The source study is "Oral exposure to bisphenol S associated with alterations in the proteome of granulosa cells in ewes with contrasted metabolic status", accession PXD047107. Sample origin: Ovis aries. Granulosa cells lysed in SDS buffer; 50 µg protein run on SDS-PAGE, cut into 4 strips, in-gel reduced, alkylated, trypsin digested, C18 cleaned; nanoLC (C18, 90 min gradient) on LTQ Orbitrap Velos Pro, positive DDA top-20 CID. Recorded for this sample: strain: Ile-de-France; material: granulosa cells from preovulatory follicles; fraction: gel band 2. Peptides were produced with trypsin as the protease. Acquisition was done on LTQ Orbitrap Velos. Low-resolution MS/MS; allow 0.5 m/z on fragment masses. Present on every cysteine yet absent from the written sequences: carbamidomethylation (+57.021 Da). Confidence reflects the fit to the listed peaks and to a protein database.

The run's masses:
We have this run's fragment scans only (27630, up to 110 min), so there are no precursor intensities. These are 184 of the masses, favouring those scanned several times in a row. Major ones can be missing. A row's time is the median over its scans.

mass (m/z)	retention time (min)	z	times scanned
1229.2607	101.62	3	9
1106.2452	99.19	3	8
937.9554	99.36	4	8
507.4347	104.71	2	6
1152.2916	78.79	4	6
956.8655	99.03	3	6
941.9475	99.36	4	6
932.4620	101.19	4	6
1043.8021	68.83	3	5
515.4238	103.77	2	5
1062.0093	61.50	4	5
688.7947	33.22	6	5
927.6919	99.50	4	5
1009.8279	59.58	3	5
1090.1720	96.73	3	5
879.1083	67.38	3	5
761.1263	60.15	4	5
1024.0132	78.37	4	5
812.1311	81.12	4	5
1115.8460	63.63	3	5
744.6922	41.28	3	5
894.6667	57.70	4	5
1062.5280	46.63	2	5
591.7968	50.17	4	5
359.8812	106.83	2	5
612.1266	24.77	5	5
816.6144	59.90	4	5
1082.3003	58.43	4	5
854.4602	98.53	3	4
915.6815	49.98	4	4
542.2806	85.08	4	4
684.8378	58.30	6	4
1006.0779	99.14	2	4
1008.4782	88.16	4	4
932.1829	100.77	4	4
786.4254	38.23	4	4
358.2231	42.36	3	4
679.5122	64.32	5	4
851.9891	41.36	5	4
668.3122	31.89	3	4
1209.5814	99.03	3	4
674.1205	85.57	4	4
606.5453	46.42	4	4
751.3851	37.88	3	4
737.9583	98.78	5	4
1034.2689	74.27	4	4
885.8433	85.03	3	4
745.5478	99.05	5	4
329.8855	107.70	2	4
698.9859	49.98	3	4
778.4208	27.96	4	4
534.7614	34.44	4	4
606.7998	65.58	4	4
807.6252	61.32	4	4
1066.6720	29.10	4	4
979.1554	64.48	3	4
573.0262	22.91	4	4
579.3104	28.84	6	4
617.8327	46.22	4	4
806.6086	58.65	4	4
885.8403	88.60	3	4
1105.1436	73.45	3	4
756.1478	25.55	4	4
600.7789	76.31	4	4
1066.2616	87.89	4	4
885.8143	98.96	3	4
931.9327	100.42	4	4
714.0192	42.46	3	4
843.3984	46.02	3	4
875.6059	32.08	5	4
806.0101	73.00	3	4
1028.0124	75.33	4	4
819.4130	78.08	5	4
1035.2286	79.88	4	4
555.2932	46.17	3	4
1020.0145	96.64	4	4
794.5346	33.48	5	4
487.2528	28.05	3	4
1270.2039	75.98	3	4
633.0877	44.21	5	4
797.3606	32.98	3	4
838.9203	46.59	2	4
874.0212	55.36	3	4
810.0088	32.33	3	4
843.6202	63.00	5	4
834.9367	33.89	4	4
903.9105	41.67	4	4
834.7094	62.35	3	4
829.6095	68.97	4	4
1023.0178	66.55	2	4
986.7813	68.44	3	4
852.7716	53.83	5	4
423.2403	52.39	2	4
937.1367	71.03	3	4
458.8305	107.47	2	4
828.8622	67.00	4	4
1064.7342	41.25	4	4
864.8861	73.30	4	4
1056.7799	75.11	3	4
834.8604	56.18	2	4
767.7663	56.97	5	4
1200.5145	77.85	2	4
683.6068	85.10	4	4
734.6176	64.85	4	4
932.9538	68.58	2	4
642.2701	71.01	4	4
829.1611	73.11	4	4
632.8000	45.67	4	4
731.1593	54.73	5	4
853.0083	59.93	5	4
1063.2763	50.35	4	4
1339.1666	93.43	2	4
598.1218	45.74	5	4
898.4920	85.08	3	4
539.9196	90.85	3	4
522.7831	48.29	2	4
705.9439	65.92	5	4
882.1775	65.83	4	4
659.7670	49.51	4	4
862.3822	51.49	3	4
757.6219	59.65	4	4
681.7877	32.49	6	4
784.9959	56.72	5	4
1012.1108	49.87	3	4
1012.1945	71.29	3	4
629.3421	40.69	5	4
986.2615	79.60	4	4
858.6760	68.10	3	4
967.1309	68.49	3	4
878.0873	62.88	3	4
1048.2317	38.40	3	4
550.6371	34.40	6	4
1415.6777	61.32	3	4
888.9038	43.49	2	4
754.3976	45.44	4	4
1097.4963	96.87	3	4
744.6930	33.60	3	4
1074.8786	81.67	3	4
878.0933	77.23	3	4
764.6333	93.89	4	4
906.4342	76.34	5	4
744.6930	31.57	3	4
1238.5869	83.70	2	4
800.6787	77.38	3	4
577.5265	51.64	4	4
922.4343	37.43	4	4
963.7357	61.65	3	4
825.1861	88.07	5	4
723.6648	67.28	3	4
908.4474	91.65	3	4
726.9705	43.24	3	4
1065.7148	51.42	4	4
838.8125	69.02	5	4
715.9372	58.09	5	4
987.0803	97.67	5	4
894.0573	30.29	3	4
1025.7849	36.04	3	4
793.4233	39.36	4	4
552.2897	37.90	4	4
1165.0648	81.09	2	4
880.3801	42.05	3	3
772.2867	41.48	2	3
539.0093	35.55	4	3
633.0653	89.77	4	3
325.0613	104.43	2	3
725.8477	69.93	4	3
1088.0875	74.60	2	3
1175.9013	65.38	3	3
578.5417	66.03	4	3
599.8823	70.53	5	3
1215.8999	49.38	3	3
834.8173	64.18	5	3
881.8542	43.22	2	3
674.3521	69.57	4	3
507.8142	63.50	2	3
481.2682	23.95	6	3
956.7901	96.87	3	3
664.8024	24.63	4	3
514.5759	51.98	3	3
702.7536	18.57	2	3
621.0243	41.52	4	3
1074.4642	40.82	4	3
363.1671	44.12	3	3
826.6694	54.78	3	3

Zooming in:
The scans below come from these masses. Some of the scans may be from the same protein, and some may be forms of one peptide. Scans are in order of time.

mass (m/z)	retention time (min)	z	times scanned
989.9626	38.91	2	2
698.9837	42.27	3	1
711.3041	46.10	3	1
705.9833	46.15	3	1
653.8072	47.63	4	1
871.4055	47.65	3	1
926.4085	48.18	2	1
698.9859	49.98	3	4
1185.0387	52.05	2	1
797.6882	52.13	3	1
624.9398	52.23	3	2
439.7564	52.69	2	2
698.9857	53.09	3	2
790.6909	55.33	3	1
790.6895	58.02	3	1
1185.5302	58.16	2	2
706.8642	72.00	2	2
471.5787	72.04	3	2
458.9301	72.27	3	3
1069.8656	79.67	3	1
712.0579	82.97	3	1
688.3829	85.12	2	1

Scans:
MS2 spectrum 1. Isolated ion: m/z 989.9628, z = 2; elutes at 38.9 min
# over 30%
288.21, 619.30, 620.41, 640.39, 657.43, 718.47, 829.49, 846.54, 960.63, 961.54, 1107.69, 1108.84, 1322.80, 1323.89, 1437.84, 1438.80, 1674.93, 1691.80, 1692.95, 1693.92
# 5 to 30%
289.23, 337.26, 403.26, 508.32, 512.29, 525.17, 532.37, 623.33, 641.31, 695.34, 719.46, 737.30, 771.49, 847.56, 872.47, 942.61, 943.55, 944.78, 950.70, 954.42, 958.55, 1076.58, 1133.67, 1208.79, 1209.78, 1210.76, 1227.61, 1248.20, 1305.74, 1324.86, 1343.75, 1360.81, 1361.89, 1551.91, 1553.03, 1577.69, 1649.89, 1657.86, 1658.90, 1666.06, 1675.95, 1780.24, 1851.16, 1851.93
Assignment: KANNNDNTFNQVSEDLR, near certain
From: Fibrinogen alpha chain (FGA, A0AC11E6W8)
Peak assignments: 288.21: y2 | 403.26: y3 | 532.37: y4 | 619.30: y5 | 718.47: y6 | 846.54: y7 | 960.63: y8 | 1107.69: y9 | 1208.79: y10 | 1322.80: y11 | 1437.84: y12 | 1551.91: y13 | 1666.06: y14 | 1851.16: y16 | 657.43: b6 | 771.49: b7 | 872.47: b8 | 1133.67: b10 | 1360.81: b12 | 1691.80: b15 | 829.49: y7-NH3 | 942.61: y8-H2O | 943.55: y8-NH3 | 1305.74: y11-NH3 | 525.17: b5-NH3 | 640.39: b6-NH3 | 1343.75: b12-NH3 | 620.41: y5 13C | 641.31: b6-NH3 13C | 719.46: y6 13C | 847.56: y7 13C | 961.54: y8 13C | 1108.84: y9 13C | 1209.78: y10 13C | 1323.89: y11 13C | 1361.89: b12 13C | 1438.80: y12 13C | 1553.03: y13 13C

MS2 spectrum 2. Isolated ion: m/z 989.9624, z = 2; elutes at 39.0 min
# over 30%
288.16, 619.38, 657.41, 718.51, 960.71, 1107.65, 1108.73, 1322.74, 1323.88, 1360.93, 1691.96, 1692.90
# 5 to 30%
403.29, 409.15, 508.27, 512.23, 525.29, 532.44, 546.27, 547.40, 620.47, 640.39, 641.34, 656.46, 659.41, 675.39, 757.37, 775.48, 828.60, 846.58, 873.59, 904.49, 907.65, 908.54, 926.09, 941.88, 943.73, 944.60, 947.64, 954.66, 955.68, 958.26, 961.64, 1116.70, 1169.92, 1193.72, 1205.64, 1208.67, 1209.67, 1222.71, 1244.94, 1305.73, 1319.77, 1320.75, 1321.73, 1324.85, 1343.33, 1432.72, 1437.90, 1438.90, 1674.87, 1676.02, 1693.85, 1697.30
Same precursor as scan 1 and at about the same time. Recurring here: scan 1's y5, y6, y7, y8, y9, y10, y11 and y12.
Assignment: KANNNDNTFNQVSEDLR, near certain
From: Fibrinogen alpha chain (FGA, A0AC11E6W8)
Peak assignments: 288.16: y2 | 403.29: y3 | 532.44: y4 | 619.38: y5 | 718.51: y6 | 846.58: y7 | 960.71: y8 | 1107.65: y9 | 1208.67: y10 | 1322.74: y11 | 1437.90: y12 | 926.09: y16(2+) | 657.41: b6 | 1691.96: b15 | 828.60: y7-H2O | 1305.73: y11-NH3 | 525.29: b5-NH3 | 640.39: b6-NH3 | 1674.87: b15-NH3 | 620.47: y5 13C | 961.64: y8 13C | 1108.73: y9 13C | 1323.88: y11 13C | 1676.02: b15-NH3 13C | 1692.90: b15 13C

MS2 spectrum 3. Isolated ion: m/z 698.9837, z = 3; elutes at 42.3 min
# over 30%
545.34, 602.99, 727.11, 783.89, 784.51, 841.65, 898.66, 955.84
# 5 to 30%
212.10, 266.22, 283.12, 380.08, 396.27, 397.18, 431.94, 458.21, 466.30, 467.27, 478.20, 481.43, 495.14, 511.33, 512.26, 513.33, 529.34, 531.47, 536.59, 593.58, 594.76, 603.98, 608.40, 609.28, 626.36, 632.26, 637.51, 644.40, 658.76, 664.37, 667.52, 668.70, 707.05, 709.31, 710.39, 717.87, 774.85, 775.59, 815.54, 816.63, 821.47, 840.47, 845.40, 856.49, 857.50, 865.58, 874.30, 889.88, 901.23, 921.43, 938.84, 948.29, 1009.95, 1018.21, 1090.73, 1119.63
Assignment: ANNNDNTFN(deam)QVSEDLRSR, very likely or ANNNDNTFNQ(deam)VSEDLRSR, long shot
Localization is not certain.
From: Fibrinogen alpha chain (FGA, A0AC11E6W8)
Peak assignments (top candidate): 531.47: y4 | 266.22: y4(2+) | 431.94: y7(2+) | 481.43: y8(2+) | 545.34: y9(2+) | 602.99: y10(2+) | 727.11: y12(2+) | 783.89: y13(2+) | 841.65: y14(2+) | 898.66: y15(2+) | 955.84: y16(2+) | 637.51: y16(3+) | 529.34: b5 | 845.40: y7-NH3 | 667.52: y11-H2O(2+) | 774.85: y13-H2O(2+) | 283.12: b3-NH3 | 511.33: b5-H2O | 512.26: b5-NH3 | 874.30: b8-NH3 | 608.40: b11-H2O(2+) | 775.59: y6 or y13-NH3(2+)

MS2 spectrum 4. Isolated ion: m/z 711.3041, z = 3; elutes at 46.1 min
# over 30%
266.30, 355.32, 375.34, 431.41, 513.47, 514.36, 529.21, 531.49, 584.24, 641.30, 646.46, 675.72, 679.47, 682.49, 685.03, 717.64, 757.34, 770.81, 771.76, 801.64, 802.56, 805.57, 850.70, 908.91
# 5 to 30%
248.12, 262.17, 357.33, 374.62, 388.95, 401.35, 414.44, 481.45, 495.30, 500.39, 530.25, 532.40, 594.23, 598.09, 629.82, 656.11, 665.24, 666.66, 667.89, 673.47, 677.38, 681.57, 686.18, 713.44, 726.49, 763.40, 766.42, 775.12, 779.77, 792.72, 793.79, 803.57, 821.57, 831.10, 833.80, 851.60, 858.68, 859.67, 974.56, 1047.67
Assignment: no reliable match

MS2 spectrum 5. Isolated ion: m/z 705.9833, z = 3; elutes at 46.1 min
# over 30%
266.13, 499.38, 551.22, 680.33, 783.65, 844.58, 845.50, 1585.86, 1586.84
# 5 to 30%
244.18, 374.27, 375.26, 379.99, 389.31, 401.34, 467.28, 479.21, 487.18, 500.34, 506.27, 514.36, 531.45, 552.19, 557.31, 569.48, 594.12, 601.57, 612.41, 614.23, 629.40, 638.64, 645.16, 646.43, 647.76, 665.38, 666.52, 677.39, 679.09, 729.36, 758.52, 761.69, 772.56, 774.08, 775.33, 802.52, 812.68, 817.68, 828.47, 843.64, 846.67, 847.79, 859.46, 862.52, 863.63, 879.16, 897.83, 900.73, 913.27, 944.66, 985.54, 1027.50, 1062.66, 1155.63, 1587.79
Against scan 3, the neutral mass is about 21.00 Da heavier. The peaks in common include that scan's y4, y4(2+) and y13(2+).
Assignment: ANNNDNTFNQVSEDLRSR plus a sodium ion in place of a proton (+21.982 Da), site not determined, very likely
From: Fibrinogen alpha chain (FGA, A0AC11E6W8)
Peak assignments: 531.45: y4 | 266.13: y4(2+) | 646.43: y5 | 775.33: y6 | 862.52: y7 | 783.65: y13(2+) | 551.22: b5 | 665.38: b6 | 913.27: b8 | 1027.50: b9 | 1155.63: b10 | 1585.86: b14 | 244.18: y2-H2O | 401.34: y3-NH3 | 629.40: y5-NH3 | 845.50: y7-NH3 | 569.48: b10-H2O(2+) | 514.36: b9(2+) or y4-NH3 | 552.19: b5 13C | 846.67: y7-NH3 13C | 1586.84: b14 13C

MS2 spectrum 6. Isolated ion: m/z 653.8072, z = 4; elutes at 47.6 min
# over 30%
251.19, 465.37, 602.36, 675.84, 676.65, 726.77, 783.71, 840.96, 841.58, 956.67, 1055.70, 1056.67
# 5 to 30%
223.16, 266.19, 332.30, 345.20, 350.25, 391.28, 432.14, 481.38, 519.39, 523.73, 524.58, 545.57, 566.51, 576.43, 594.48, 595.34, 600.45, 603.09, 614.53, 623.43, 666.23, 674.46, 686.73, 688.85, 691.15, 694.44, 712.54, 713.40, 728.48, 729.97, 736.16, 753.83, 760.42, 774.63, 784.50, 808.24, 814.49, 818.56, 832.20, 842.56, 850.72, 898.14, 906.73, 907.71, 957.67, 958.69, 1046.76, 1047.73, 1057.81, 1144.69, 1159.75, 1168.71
Against scan 3, the neutral mass is about 517.27 Da heavier. The peaks in common include scan 3's y4(2+), y8(2+), y12(2+) and y13(2+).
Assignment: GDFAKANNNDNTFNQVSEDLRSR, near certain
From: Fibrinogen alpha chain (FGA, A0AC11E6W8)
Peak assignments: 266.19: y4(2+) | 481.38: y8(2+) | 602.36: y10(2+) | 675.84: y11(2+) | 726.77: y12(2+) | 783.71: y13(2+) | 840.96: y14(2+) | 898.14: y15(2+) | 1047.73: y18(2+) | 391.28: b4 | 519.39: b5 | 818.56: b8 | 524.58: b10(2+)

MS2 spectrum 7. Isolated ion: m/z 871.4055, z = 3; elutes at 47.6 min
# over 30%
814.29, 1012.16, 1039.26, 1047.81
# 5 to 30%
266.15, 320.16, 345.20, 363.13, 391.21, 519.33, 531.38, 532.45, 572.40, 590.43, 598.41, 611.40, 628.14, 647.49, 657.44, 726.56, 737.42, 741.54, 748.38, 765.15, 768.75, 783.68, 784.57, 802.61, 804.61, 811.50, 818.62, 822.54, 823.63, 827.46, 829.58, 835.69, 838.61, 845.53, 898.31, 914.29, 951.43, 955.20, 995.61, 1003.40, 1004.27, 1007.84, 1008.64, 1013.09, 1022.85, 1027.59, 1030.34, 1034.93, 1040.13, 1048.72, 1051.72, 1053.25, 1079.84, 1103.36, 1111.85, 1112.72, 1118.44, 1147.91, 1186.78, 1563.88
Same neutral mass as scan 6, in a different charge state and at about the same time. Recurring here: scan 6's b4, b5, y4(2+), y12(2+), y13(2+), y15(2+) and y18(2+).
Assignment: GDFAKANNNDNTFNQVSEDLRSR, very likely
From: Fibrinogen alpha chain (FGA, A0AC11E6W8)
Peak assignments: 531.38: y4 | 266.15: y4(2+) | 726.56: y12(2+) | 783.68: y13(2+) | 898.31: y15(2+) | 955.20: y16(2+) | 1012.16: y17(2+) | 1047.81: y18(2+) | 1111.85: y19(2+) | 741.54: y19(3+) | 765.15: y20(3+) | 814.29: y21(3+) | 320.16: b3 | 391.21: b4 | 519.33: b5 | 590.43: b6 | 845.53: y7-NH3 | 572.40: b11-H2O(2+) or b6-H2O | 532.45: y4 13C

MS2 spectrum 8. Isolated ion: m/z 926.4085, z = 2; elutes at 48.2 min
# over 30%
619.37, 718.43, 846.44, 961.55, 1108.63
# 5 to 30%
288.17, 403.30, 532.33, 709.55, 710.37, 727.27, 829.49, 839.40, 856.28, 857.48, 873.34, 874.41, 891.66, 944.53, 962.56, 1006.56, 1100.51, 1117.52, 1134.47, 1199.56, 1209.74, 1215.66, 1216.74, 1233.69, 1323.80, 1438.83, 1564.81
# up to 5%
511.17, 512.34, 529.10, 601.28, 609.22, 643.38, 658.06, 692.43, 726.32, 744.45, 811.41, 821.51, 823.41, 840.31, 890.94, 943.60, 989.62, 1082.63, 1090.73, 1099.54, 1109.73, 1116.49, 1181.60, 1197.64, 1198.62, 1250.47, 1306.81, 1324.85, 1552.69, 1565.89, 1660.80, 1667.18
Against scan 2, the neutral mass is about 127.11 Da lighter. The peaks in common include scan 2's y2, y3, y4, y5, y6 and y7. Moved by the same mass: that scan's b15 to 1564.81 (b14 here).
Assignment: ANNNDNTFN(deam)QVSEDLR, near certain
From: Fibrinogen alpha chain (FGA, A0AC11E6W8)
Peak assignments: 288.17: y2 | 403.30: y3 | 532.33: y4 | 619.37: y5 | 718.43: y6 | 846.44: y7 | 961.55: y8 | 1108.63: y9 | 1209.74: y10 | 1323.80: y11 | 1438.83: y12 | 1552.69: y13 | 890.94: y15(2+) | 529.10: b5 | 643.38: b6 | 744.45: b7 | 1006.56: b9 | 1134.47: b10 | 1233.69: b11 | 1564.81: b14 | 601.28: y5-H2O | 829.49: y7-NH3 | 943.60: y8-H2O | 944.53: y8-NH3 | 1090.73: y9-H2O | 1306.81: y11-NH3 | 511.17: b5-H2O | 726.32: b7-H2O | 727.27: b7-NH3 | 873.34: b8-H2O | 874.41: b8-NH3 | 989.62: b9-NH3 | 1116.49: b10-H2O | 1117.52: b10-NH3 | 1215.66: b11-H2O | 1216.74: b11-NH3 | 1660.80: b15-NH3 | 962.56: y8 13C | 1109.73: y9 13C | 1324.85: y11 13C | 1565.89: b14 13C

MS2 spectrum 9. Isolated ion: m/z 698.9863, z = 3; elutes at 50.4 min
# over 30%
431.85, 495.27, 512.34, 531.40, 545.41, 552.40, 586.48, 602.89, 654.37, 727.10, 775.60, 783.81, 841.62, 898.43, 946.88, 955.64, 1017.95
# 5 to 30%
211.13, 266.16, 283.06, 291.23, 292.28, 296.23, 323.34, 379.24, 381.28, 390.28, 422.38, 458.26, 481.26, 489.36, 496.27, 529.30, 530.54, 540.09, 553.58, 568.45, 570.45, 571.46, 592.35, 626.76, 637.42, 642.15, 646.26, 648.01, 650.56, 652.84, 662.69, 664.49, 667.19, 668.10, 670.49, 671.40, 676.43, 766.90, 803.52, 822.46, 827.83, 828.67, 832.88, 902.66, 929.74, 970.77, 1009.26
The same precursor as scan 3, but 8 min later. Recurring here: that scan's y7(2+), y9(2+), y10(2+), y12(2+), y13(2+), y14(2+), y15(2+) and y16(2+).
Assignment: ANNNDNTFN(deam)QVSEDLRSR, very likely or ANNNDNTFNQ(deam)VSEDLRSR, long shot
Localization is not certain.
From: Fibrinogen alpha chain (FGA, A0AC11E6W8)
Peak assignments (top candidate): 531.40: y4 | 646.26: y5 | 775.60: y6 | 431.85: y7(2+) | 545.41: y9(2+) | 602.89: y10(2+) | 676.43: y11(2+) | 727.10: y12(2+) | 783.81: y13(2+) | 841.62: y14(2+) | 898.43: y15(2+) | 955.64: y16(2+) | 529.30: b5 | 283.06: b3-NH3

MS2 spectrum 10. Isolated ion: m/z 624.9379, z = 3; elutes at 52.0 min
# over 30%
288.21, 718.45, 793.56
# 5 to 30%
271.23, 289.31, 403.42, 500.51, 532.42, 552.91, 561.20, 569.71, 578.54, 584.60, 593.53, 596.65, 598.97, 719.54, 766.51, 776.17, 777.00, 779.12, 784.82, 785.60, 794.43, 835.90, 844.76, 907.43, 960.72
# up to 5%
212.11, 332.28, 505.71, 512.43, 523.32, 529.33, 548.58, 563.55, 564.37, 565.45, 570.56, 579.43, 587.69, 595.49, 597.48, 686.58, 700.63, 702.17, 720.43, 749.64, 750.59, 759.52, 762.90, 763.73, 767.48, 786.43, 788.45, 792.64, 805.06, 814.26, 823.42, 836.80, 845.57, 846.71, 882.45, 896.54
Assignment: unassigned

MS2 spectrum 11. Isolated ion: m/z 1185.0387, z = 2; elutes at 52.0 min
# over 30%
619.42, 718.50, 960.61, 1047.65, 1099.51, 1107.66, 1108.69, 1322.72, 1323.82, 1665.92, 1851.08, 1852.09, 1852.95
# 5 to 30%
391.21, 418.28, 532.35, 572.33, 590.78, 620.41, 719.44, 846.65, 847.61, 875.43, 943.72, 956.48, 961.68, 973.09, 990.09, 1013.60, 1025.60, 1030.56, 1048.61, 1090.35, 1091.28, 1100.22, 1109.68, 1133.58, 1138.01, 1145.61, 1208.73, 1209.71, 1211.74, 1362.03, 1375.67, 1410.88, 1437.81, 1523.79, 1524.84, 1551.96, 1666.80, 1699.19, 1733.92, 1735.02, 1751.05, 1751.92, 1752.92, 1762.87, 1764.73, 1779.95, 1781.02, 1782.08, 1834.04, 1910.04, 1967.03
Compared with scan 1, this peptide measures about 390.15 Da heavier. Shared peaks include that scan's y8, y9, y10, y11, y12, y13, y14 and y16. Shifted by that mass: scan 1's b6 to 1047.65 (b10 here), b10 to 1523.79 (b14 here), b12 to 1751.05 (b16 here).
Assignment: GDFAKANNNDNTFNQVSEDLR, near certain
From: Fibrinogen alpha chain (FGA, A0AC11E6W8)
Peak assignments: 532.35: y4 | 619.42: y5 | 718.50: y6 | 846.65: y7 | 960.61: y8 | 1107.66: y9 | 1208.73: y10 | 1322.72: y11 | 1437.81: y12 | 1551.96: y13 | 1665.92: y14 | 1779.95: y15 | 1851.08: y16 | 990.09: y17(2+) | 1025.60: y18(2+) | 1099.51: y19(2+) | 391.21: b4 | 1047.65: b10 | 1523.79: b14 | 1751.05: b16 | 1967.03: b18 | 1762.87: y15-NH3 | 1834.04: y16-NH3 | 1090.35: y19-H2O(2+) | 572.33: b6-H2O | 1030.56: b10-NH3 | 1733.92: b16-NH3 | 620.41: y5 13C | 719.44: y6 13C | 847.61: y7 13C | 961.68: y8 13C | 1048.61: b10 13C | 1108.69: y9 13C | 1323.82: y11 13C | 1524.84: b14 13C | 1666.80: y14 13C | 1735.02: b16-NH3 13C | 1751.92: b16 13C | 1781.02: y15 13C | 1852.09: y16 13C

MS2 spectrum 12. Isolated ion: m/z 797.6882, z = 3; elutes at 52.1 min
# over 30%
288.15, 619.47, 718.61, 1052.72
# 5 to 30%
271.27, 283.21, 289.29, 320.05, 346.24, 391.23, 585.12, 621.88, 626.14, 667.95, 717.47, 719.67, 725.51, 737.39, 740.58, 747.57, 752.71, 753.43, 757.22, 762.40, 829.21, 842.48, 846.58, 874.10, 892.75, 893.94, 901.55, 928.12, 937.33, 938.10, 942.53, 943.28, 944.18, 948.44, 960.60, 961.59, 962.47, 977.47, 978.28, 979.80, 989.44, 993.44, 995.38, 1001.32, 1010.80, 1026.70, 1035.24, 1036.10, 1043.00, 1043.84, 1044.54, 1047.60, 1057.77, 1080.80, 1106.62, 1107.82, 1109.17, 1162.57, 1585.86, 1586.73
Assignment: unknown

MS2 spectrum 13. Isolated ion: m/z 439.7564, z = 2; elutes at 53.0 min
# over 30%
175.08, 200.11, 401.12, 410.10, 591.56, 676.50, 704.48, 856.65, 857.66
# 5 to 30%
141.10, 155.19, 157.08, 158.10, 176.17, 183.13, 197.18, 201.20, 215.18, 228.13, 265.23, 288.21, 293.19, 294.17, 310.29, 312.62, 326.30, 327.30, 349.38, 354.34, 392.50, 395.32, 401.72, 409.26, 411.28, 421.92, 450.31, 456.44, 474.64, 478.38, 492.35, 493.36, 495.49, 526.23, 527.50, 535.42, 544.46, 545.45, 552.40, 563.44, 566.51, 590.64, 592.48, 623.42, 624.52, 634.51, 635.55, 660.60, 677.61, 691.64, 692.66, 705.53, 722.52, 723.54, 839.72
Assignment: NIVEILR + a sodium ion in place of a proton (+21.982 Da) (site open), very likely
From: Fibrinogen alpha chain (FGA, A0AC11E6W8)
Peak assignments: 175.08: y1 | 288.21: y2 | 401.12: y3 | 552.40: y4 | 326.30: y5(2+) | 228.13: b2 | 327.30: b3 | 478.38: b4 | 591.56: b5 | 704.48: b6 | 158.10: y1-NH3 | 310.29: b3-NH3 | 200.11: a2 | 592.48: b5 13C | 705.53: b6 13C

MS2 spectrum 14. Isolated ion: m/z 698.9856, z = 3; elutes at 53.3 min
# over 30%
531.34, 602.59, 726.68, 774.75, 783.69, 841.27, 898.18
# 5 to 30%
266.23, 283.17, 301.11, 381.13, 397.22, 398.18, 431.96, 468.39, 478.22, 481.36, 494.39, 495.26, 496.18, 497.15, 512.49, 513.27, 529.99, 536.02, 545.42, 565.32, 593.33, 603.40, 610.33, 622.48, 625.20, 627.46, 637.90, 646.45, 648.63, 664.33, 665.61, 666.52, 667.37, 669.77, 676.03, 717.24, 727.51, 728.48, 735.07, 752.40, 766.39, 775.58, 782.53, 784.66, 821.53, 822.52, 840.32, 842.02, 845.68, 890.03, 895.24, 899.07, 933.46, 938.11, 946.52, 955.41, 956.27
Assignment: ANNNDNTFN(deam)QVSEDLRSR, long shot or ANNNDN(deam)TFNQVSEDLRSR, long shot or ANN(deam)NDNTFNQVSEDLRSR, long shot or ANNN(deam)DNTFNQVSEDLRSR, long shot
Localization is not certain.
From: Fibrinogen alpha chain (FGA, A0AC11E6W8)
Peak assignments (top candidate): 531.34: y4 | 646.45: y5 | 545.42: y9(2+) | 602.59: y10(2+) | 726.68: y12(2+) | 783.69: y13(2+) | 841.27: y14(2+) | 898.18: y15(2+) | 955.41: y16(2+) | 283.17: b3-NH3 | 397.22: b4-NH3

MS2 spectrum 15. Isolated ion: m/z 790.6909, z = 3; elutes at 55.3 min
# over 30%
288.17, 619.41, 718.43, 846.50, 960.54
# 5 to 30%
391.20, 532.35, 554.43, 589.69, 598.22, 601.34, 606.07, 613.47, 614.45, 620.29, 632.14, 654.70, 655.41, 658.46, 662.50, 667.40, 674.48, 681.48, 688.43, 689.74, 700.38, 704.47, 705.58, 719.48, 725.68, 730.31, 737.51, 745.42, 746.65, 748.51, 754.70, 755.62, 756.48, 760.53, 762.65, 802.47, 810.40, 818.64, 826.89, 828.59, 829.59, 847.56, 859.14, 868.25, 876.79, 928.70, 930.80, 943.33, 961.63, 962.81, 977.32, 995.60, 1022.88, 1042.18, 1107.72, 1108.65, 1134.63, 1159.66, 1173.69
Assignment: GDFAKANNNDN(deam)TFNQVSEDLR, long shot or GDFAKANNN(deam)DNTFNQVSEDLR, long shot or GDFAKANN(deam)NDNTFNQVSEDLR, long shot or GDFAKAN(deam)NNDNTFNQVSEDLR, long shot
Localization is not certain.
From: Fibrinogen alpha chain (FGA, A0AC11E6W8)
Peak assignments (top candidate): 288.17: y2 | 532.35: y4 | 619.41: y5 | 718.43: y6 | 846.50: y7 | 960.54: y8 | 1107.72: y9 | 554.43: y9(2+) | 662.50: y11(2+) | 391.20: b4 | 704.47: b7 | 826.89: b15(2+) | 1042.18: b19(2+) | 601.34: y5-H2O | 700.38: y6-H2O | 620.29: y5 13C | 705.58: b7 13C | 719.48: y6 13C | 847.56: y7 13C | 961.63: y8 13C | 1108.65: y9 13C

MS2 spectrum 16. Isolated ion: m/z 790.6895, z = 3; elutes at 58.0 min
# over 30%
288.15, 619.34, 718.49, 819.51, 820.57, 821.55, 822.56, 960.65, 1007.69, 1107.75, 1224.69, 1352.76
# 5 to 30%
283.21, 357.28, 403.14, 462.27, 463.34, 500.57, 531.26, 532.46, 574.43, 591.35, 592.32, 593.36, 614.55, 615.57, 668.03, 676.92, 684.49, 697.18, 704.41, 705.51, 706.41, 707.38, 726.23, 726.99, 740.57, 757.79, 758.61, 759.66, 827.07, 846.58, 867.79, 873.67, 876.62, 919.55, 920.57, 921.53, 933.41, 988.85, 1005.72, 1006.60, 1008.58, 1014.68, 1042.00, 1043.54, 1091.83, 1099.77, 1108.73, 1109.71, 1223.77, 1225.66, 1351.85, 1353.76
Against scan 11, this peptide measures about 0.98 Da heavier. Shared peaks include that scan's y4, y5, y6, y7, y8, y9 and y19(2+).
Assignment: GDFAKANN(deam)NDNTFNQVSEDLR, toss-up or GDFAKAN(deam)NNDNTFNQVSEDLR, long shot or GDFAKANNN(deam)DNTFNQVSEDLR, long shot or GDFAKANNNDN(deam)TFNQVSEDLR, long shot
Localization is not certain.
From: Fibrinogen alpha chain (FGA, A0AC11E6W8)
Peak assignments (top candidate): 288.15: y2 | 532.46: y4 | 619.34: y5 | 718.49: y6 | 846.58: y7 | 960.65: y8 | 1107.75: y9 | 1099.77: y19(2+) | 704.41: b7 | 819.51: b8 | 933.41: b9 | 827.07: b15(2+) | 876.62: b16(2+) | 1042.00: b19(2+) | 1108.73: y9 13C

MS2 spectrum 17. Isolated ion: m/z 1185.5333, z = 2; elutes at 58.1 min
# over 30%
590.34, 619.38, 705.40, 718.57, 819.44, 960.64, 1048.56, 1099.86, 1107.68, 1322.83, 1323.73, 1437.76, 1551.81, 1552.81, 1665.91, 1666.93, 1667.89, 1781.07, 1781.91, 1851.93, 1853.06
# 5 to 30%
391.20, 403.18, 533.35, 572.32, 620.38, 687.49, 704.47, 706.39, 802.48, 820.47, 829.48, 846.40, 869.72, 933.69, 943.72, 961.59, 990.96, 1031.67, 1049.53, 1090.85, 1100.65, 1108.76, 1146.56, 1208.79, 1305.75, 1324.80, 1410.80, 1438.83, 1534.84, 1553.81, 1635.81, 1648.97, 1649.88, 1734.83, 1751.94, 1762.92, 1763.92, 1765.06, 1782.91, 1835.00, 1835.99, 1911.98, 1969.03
Assignment: GDFAKANN(deam)NDNTFNQVSEDLR, toss-up or GDFAKAN(deam)NNDNTFNQVSEDLR, toss-up or GDFAKANNN(deam)DNTFNQVSEDLR, long shot
Localization is not certain.
From: Fibrinogen alpha chain (FGA, A0AC11E6W8)
Peak assignments (top candidate): 619.38: y5 | 718.57: y6 | 846.40: y7 | 960.64: y8 | 1107.68: y9 | 1208.79: y10 | 1322.83: y11 | 1437.76: y12 | 1551.81: y13 | 1666.93: y14 | 1781.07: y15 | 1851.93: y16 | 1099.86: y19(2+) | 391.20: b4 | 590.34: b6 | 704.47: b7 | 819.44: b8 | 933.69: b9 | 1048.56: b10 | 1410.80: b13 | 1751.94: b16 | 829.48: y7-NH3 | 1305.75: y11-NH3 | 1534.84: y13-NH3 | 1762.92: y15-H2O | 1763.92: y15-NH3 | 572.32: b6-H2O | 687.49: b7-NH3 | 802.48: b8-NH3 | 1635.81: b15-NH3 | 1734.83: b16-NH3 | 620.38: y5 13C | 820.47: b8 13C | 961.59: y8 13C | 1049.53: b10 13C | 1108.76: y9 13C | 1323.73: y11 13C | 1438.83: y12 13C | 1552.81: y13 13C | 1667.89: y14 13C | 1765.06: y15-NH3 13C | 1781.91: y15 13C | 1853.06: y16 13C

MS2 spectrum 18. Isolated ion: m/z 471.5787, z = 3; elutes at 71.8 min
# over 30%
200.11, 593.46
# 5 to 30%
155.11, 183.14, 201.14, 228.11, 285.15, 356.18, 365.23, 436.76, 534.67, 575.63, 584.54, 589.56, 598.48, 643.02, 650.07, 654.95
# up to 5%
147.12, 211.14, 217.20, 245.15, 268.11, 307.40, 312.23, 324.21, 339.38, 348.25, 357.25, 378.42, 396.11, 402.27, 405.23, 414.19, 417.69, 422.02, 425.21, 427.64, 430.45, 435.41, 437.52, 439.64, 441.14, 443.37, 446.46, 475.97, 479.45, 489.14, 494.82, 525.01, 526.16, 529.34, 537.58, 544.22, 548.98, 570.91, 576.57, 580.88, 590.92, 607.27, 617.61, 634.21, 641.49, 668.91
Assignment: NIVEILRGDFAK, carrying a calcium ion in place of two protons (+37.947 Da) at an undetermined site, very likely
From: Fibrinogen alpha chain (FGA, A0AC11E6W8)
Peak assignments: 147.12: y1 | 365.23: y3 | 593.46: y10(2+) | 650.07: y11(2+) | 228.11: b2 | 285.15: b5(2+) | 598.48: b10(2+) | 584.54: y10-H2O(2+) | 200.11: a2 or y2-H2O

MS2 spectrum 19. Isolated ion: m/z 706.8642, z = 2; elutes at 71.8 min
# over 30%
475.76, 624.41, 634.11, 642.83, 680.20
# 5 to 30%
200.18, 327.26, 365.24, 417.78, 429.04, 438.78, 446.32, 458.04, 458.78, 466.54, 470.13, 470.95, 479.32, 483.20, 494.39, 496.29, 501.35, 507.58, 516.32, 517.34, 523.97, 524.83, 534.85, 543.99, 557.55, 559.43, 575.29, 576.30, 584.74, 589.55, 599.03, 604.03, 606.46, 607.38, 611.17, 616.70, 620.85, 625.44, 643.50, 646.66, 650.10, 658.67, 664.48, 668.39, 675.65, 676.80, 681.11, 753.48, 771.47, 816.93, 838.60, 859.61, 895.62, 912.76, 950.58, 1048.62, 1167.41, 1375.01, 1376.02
Assignment: no reliable match

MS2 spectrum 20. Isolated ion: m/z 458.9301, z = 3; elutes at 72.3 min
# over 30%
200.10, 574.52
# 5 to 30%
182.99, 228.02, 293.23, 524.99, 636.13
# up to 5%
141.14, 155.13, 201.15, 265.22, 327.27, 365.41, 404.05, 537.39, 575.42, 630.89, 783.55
Compared with scan 18, this peptide measures about 37.95 Da lighter. Recurring here: scan 18's b2 and y3. Shifted by that mass, divided by the ion's charge: that scan's y10(2+) to 574.52.
Assignment: NIVEILRGDFAK, near certain
From: Fibrinogen alpha chain (FGA, A0AC11E6W8)
Peak assignments: 365.41: y3 | 537.39: y5 | 524.99: y9(2+) | 574.52: y10(2+) | 228.02: b2 | 327.27: b3 | 200.10: a2 or y2-H2O

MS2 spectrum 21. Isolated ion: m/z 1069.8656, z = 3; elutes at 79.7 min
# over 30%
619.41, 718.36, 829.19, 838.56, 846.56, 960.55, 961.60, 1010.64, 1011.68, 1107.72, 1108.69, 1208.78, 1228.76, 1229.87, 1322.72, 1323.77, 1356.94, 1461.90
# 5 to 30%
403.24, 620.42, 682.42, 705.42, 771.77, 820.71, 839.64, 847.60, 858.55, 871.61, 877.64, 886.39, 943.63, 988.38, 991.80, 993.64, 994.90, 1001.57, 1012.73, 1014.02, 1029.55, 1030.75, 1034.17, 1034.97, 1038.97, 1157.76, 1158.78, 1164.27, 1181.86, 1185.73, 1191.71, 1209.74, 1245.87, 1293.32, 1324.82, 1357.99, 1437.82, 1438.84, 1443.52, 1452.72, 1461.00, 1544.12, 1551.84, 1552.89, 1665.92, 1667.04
Assignment: NIVEILRGDFAKAN(deam)NNDNTFNQVSEDLR, toss-up or NIVEILRGDFAKANN(deam)NDNTFNQVSEDLR, long shot or NIVEILRGDFAKANNN(deam)DNTFNQVSEDLR, long shot
Localization is not certain.
From: Fibrinogen alpha chain (FGA, A0AC11E6W8)
Peak assignments (top candidate): 403.24: y3 | 619.41: y5 | 718.36: y6 | 846.56: y7 | 960.55: y8 | 1107.72: y9 | 1208.78: y10 | 1322.72: y11 | 1437.82: y12 | 1551.84: y13 | 1665.92: y14 | 1185.73: y21(2+) | 682.42: b6 | 838.56: b7 | 1010.64: b9 | 1157.76: b10 | 1228.76: b11 | 1356.94: b12 | 829.19: b15(2+) | 886.39: b16(2+) | 943.63: b17(2+) | 1181.86: b21(2+) | 1245.87: b22(2+) | 1461.00: b26(2+) | 1191.71: y10-NH3 | 993.64: b9-NH3 | 991.80: b18-H2O(2+) | 620.42: y5 13C | 839.64: b7 13C | 847.60: y7 13C | 961.60: y8 13C | 1011.68: b9 13C | 1158.78: b10 13C | 1209.74: y10 13C | 1229.87: b11 13C | 1323.77: y11 13C | 1357.99: b12 13C | 1438.84: y12 13C | 1552.89: y13 13C | 1667.04: y14 13C

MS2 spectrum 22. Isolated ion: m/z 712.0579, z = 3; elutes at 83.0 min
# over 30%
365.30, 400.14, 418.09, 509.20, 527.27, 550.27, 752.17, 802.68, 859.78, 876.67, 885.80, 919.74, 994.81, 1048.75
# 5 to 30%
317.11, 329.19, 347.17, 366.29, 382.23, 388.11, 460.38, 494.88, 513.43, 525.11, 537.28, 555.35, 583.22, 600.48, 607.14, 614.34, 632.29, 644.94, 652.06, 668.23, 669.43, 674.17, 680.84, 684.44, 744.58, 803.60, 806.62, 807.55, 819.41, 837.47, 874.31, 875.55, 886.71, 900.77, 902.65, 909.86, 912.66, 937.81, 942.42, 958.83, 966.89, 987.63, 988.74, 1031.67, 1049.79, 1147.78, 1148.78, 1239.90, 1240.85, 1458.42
Compared with scan 20, the neutral mass is about 759.38 Da heavier. Shared peaks include scan 20's y3, y5 and y9(2+). Shifted by that mass: scan 20's b2 to 987.63 (b9 here).
Assignment: DSNTLTKNIVEILRGDFAK, near certain
From: Fibrinogen alpha chain (FGA, A0AC11E6W8)
Peak assignments: 365.30: y3 | 537.28: y5 | 806.62: y7 | 919.74: y8 | 460.38: y8(2+) | 1048.75: y9 | 525.11: y9(2+) | 1147.78: y10 | 752.17: y13(2+) | 802.68: y14(2+) | 909.86: y16(2+) | 607.14: y16(3+) | 966.89: y17(2+) | 644.94: y17(3+) | 317.11: b3 | 418.09: b4 | 632.29: b6 | 987.63: b9 | 885.80: b16(2+) | 994.81: b18(2+) | 902.65: y8-NH3 | 900.77: y16-H2O(2+) | 513.43: b5-H2O | 614.34: b6-H2O | 876.67: b16-H2O(2+) | 366.29: y3 13C | 988.74: b9 13C | 1049.79: y9 13C | 1148.78: y10 13C

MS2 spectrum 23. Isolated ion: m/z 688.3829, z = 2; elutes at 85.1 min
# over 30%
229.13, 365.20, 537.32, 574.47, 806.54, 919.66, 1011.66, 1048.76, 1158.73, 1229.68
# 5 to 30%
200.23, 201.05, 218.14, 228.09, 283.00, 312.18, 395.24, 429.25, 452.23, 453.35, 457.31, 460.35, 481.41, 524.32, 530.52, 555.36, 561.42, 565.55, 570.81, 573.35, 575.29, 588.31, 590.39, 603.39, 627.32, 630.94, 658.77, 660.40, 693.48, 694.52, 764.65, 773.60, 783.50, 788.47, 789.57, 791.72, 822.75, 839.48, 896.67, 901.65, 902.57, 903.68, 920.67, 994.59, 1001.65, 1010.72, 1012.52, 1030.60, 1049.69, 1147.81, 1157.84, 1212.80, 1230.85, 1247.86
Compared with scan 20, the neutral mass is about 0.98 Da heavier. The peaks in common include scan 20's y3, y5 and y10(2+).
Assignment: N(deam)IVEILRGDFAK, near certain
From: Fibrinogen alpha chain (FGA, A0AC11E6W8)
Peak assignments: 218.14: y2 | 365.20: y3 | 537.32: y5 | 693.48: y6 | 806.54: y7 | 919.66: y8 | 460.35: y8(2+) | 1048.76: y9 | 1147.81: y10 | 574.47: y10(2+) | 630.94: y11(2+) | 229.13: b2 | 457.31: b4 | 839.48: b7 | 896.67: b8 | 1011.66: b9 | 1158.73: b10 | 1229.68: b11 | 200.23: y2-H2O | 788.47: y7-H2O | 789.57: y7-NH3 | 901.65: y8-H2O | 902.57: y8-NH3 | 1030.60: y9-H2O | 565.55: y10-H2O(2+) | 822.75: b7-NH3 | 994.59: b9-NH3 | 1212.80: b11-NH3 | 429.25: a4 | 201.05: a2 or y2-NH3 | 694.52: y6 13C | 903.68: y8-NH3 13C | 920.67: y8 13C | 1012.52: b9 13C | 1049.69: y9 13C | 1230.85: b11 13C

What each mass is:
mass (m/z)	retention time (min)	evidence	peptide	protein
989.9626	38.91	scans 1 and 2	KANNNDNTFNQVSEDLR	FGA
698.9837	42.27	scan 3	ANNNDNTFN(deam)QVSEDLRSR (site uncertain)	FGA
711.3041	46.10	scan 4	unknown	-
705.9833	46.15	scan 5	ANNNDNTFNQVSEDLRSR plus a sodium ion in place of a proton (+21.982 Da), site not determined	FGA
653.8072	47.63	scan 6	GDFAKANNNDNTFNQVSEDLRSR	FGA
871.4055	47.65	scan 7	GDFAKANNNDNTFNQVSEDLRSR	FGA
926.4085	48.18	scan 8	ANNNDNTFN(deam)QVSEDLR	FGA
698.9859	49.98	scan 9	ANNNDNTFN(deam)QVSEDLRSR (site uncertain)	FGA
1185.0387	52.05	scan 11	GDFAKANNNDNTFNQVSEDLR	FGA
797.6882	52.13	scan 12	unknown	-
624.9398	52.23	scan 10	unknown	-
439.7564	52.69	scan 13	NIVEILR, carrying a sodium ion in place of a proton (+21.982 Da) at an undetermined site	FGA
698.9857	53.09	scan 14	ANNNDNTFN(deam)QVSEDLRSR (site uncertain)	FGA
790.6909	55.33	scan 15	GDFAKANNNDN(deam)TFNQVSEDLR (site uncertain)	FGA
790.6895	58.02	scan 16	GDFAKANN(deam)NDNTFNQVSEDLR (site uncertain)	FGA
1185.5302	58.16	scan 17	GDFAKANN(deam)NDNTFNQVSEDLR (site uncertain)	FGA
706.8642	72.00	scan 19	unknown	-
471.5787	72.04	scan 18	NIVEILRGDFAK with a calcium ion in place of two protons (+37.947 Da); the site is not settled	FGA
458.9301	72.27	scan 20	NIVEILRGDFAK	FGA
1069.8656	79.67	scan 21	NIVEILRGDFAKAN(deam)NNDNTFNQVSEDLR (site uncertain)	FGA
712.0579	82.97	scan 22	DSNTLTKNIVEILRGDFAK	FGA
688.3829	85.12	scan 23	N(deam)IVEILRGDFAK	FGA

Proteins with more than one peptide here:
- Scans 1, 2, 3, 5, 6, 7, 8, 9, 11, 13, 14, 15, 16, 17, 18, 20, 21, 22 and 23: 9 peptides of Fibrinogen alpha chain (FGA, A0AC11E6W8). These scans cover residues 130-166 of its 864 residues.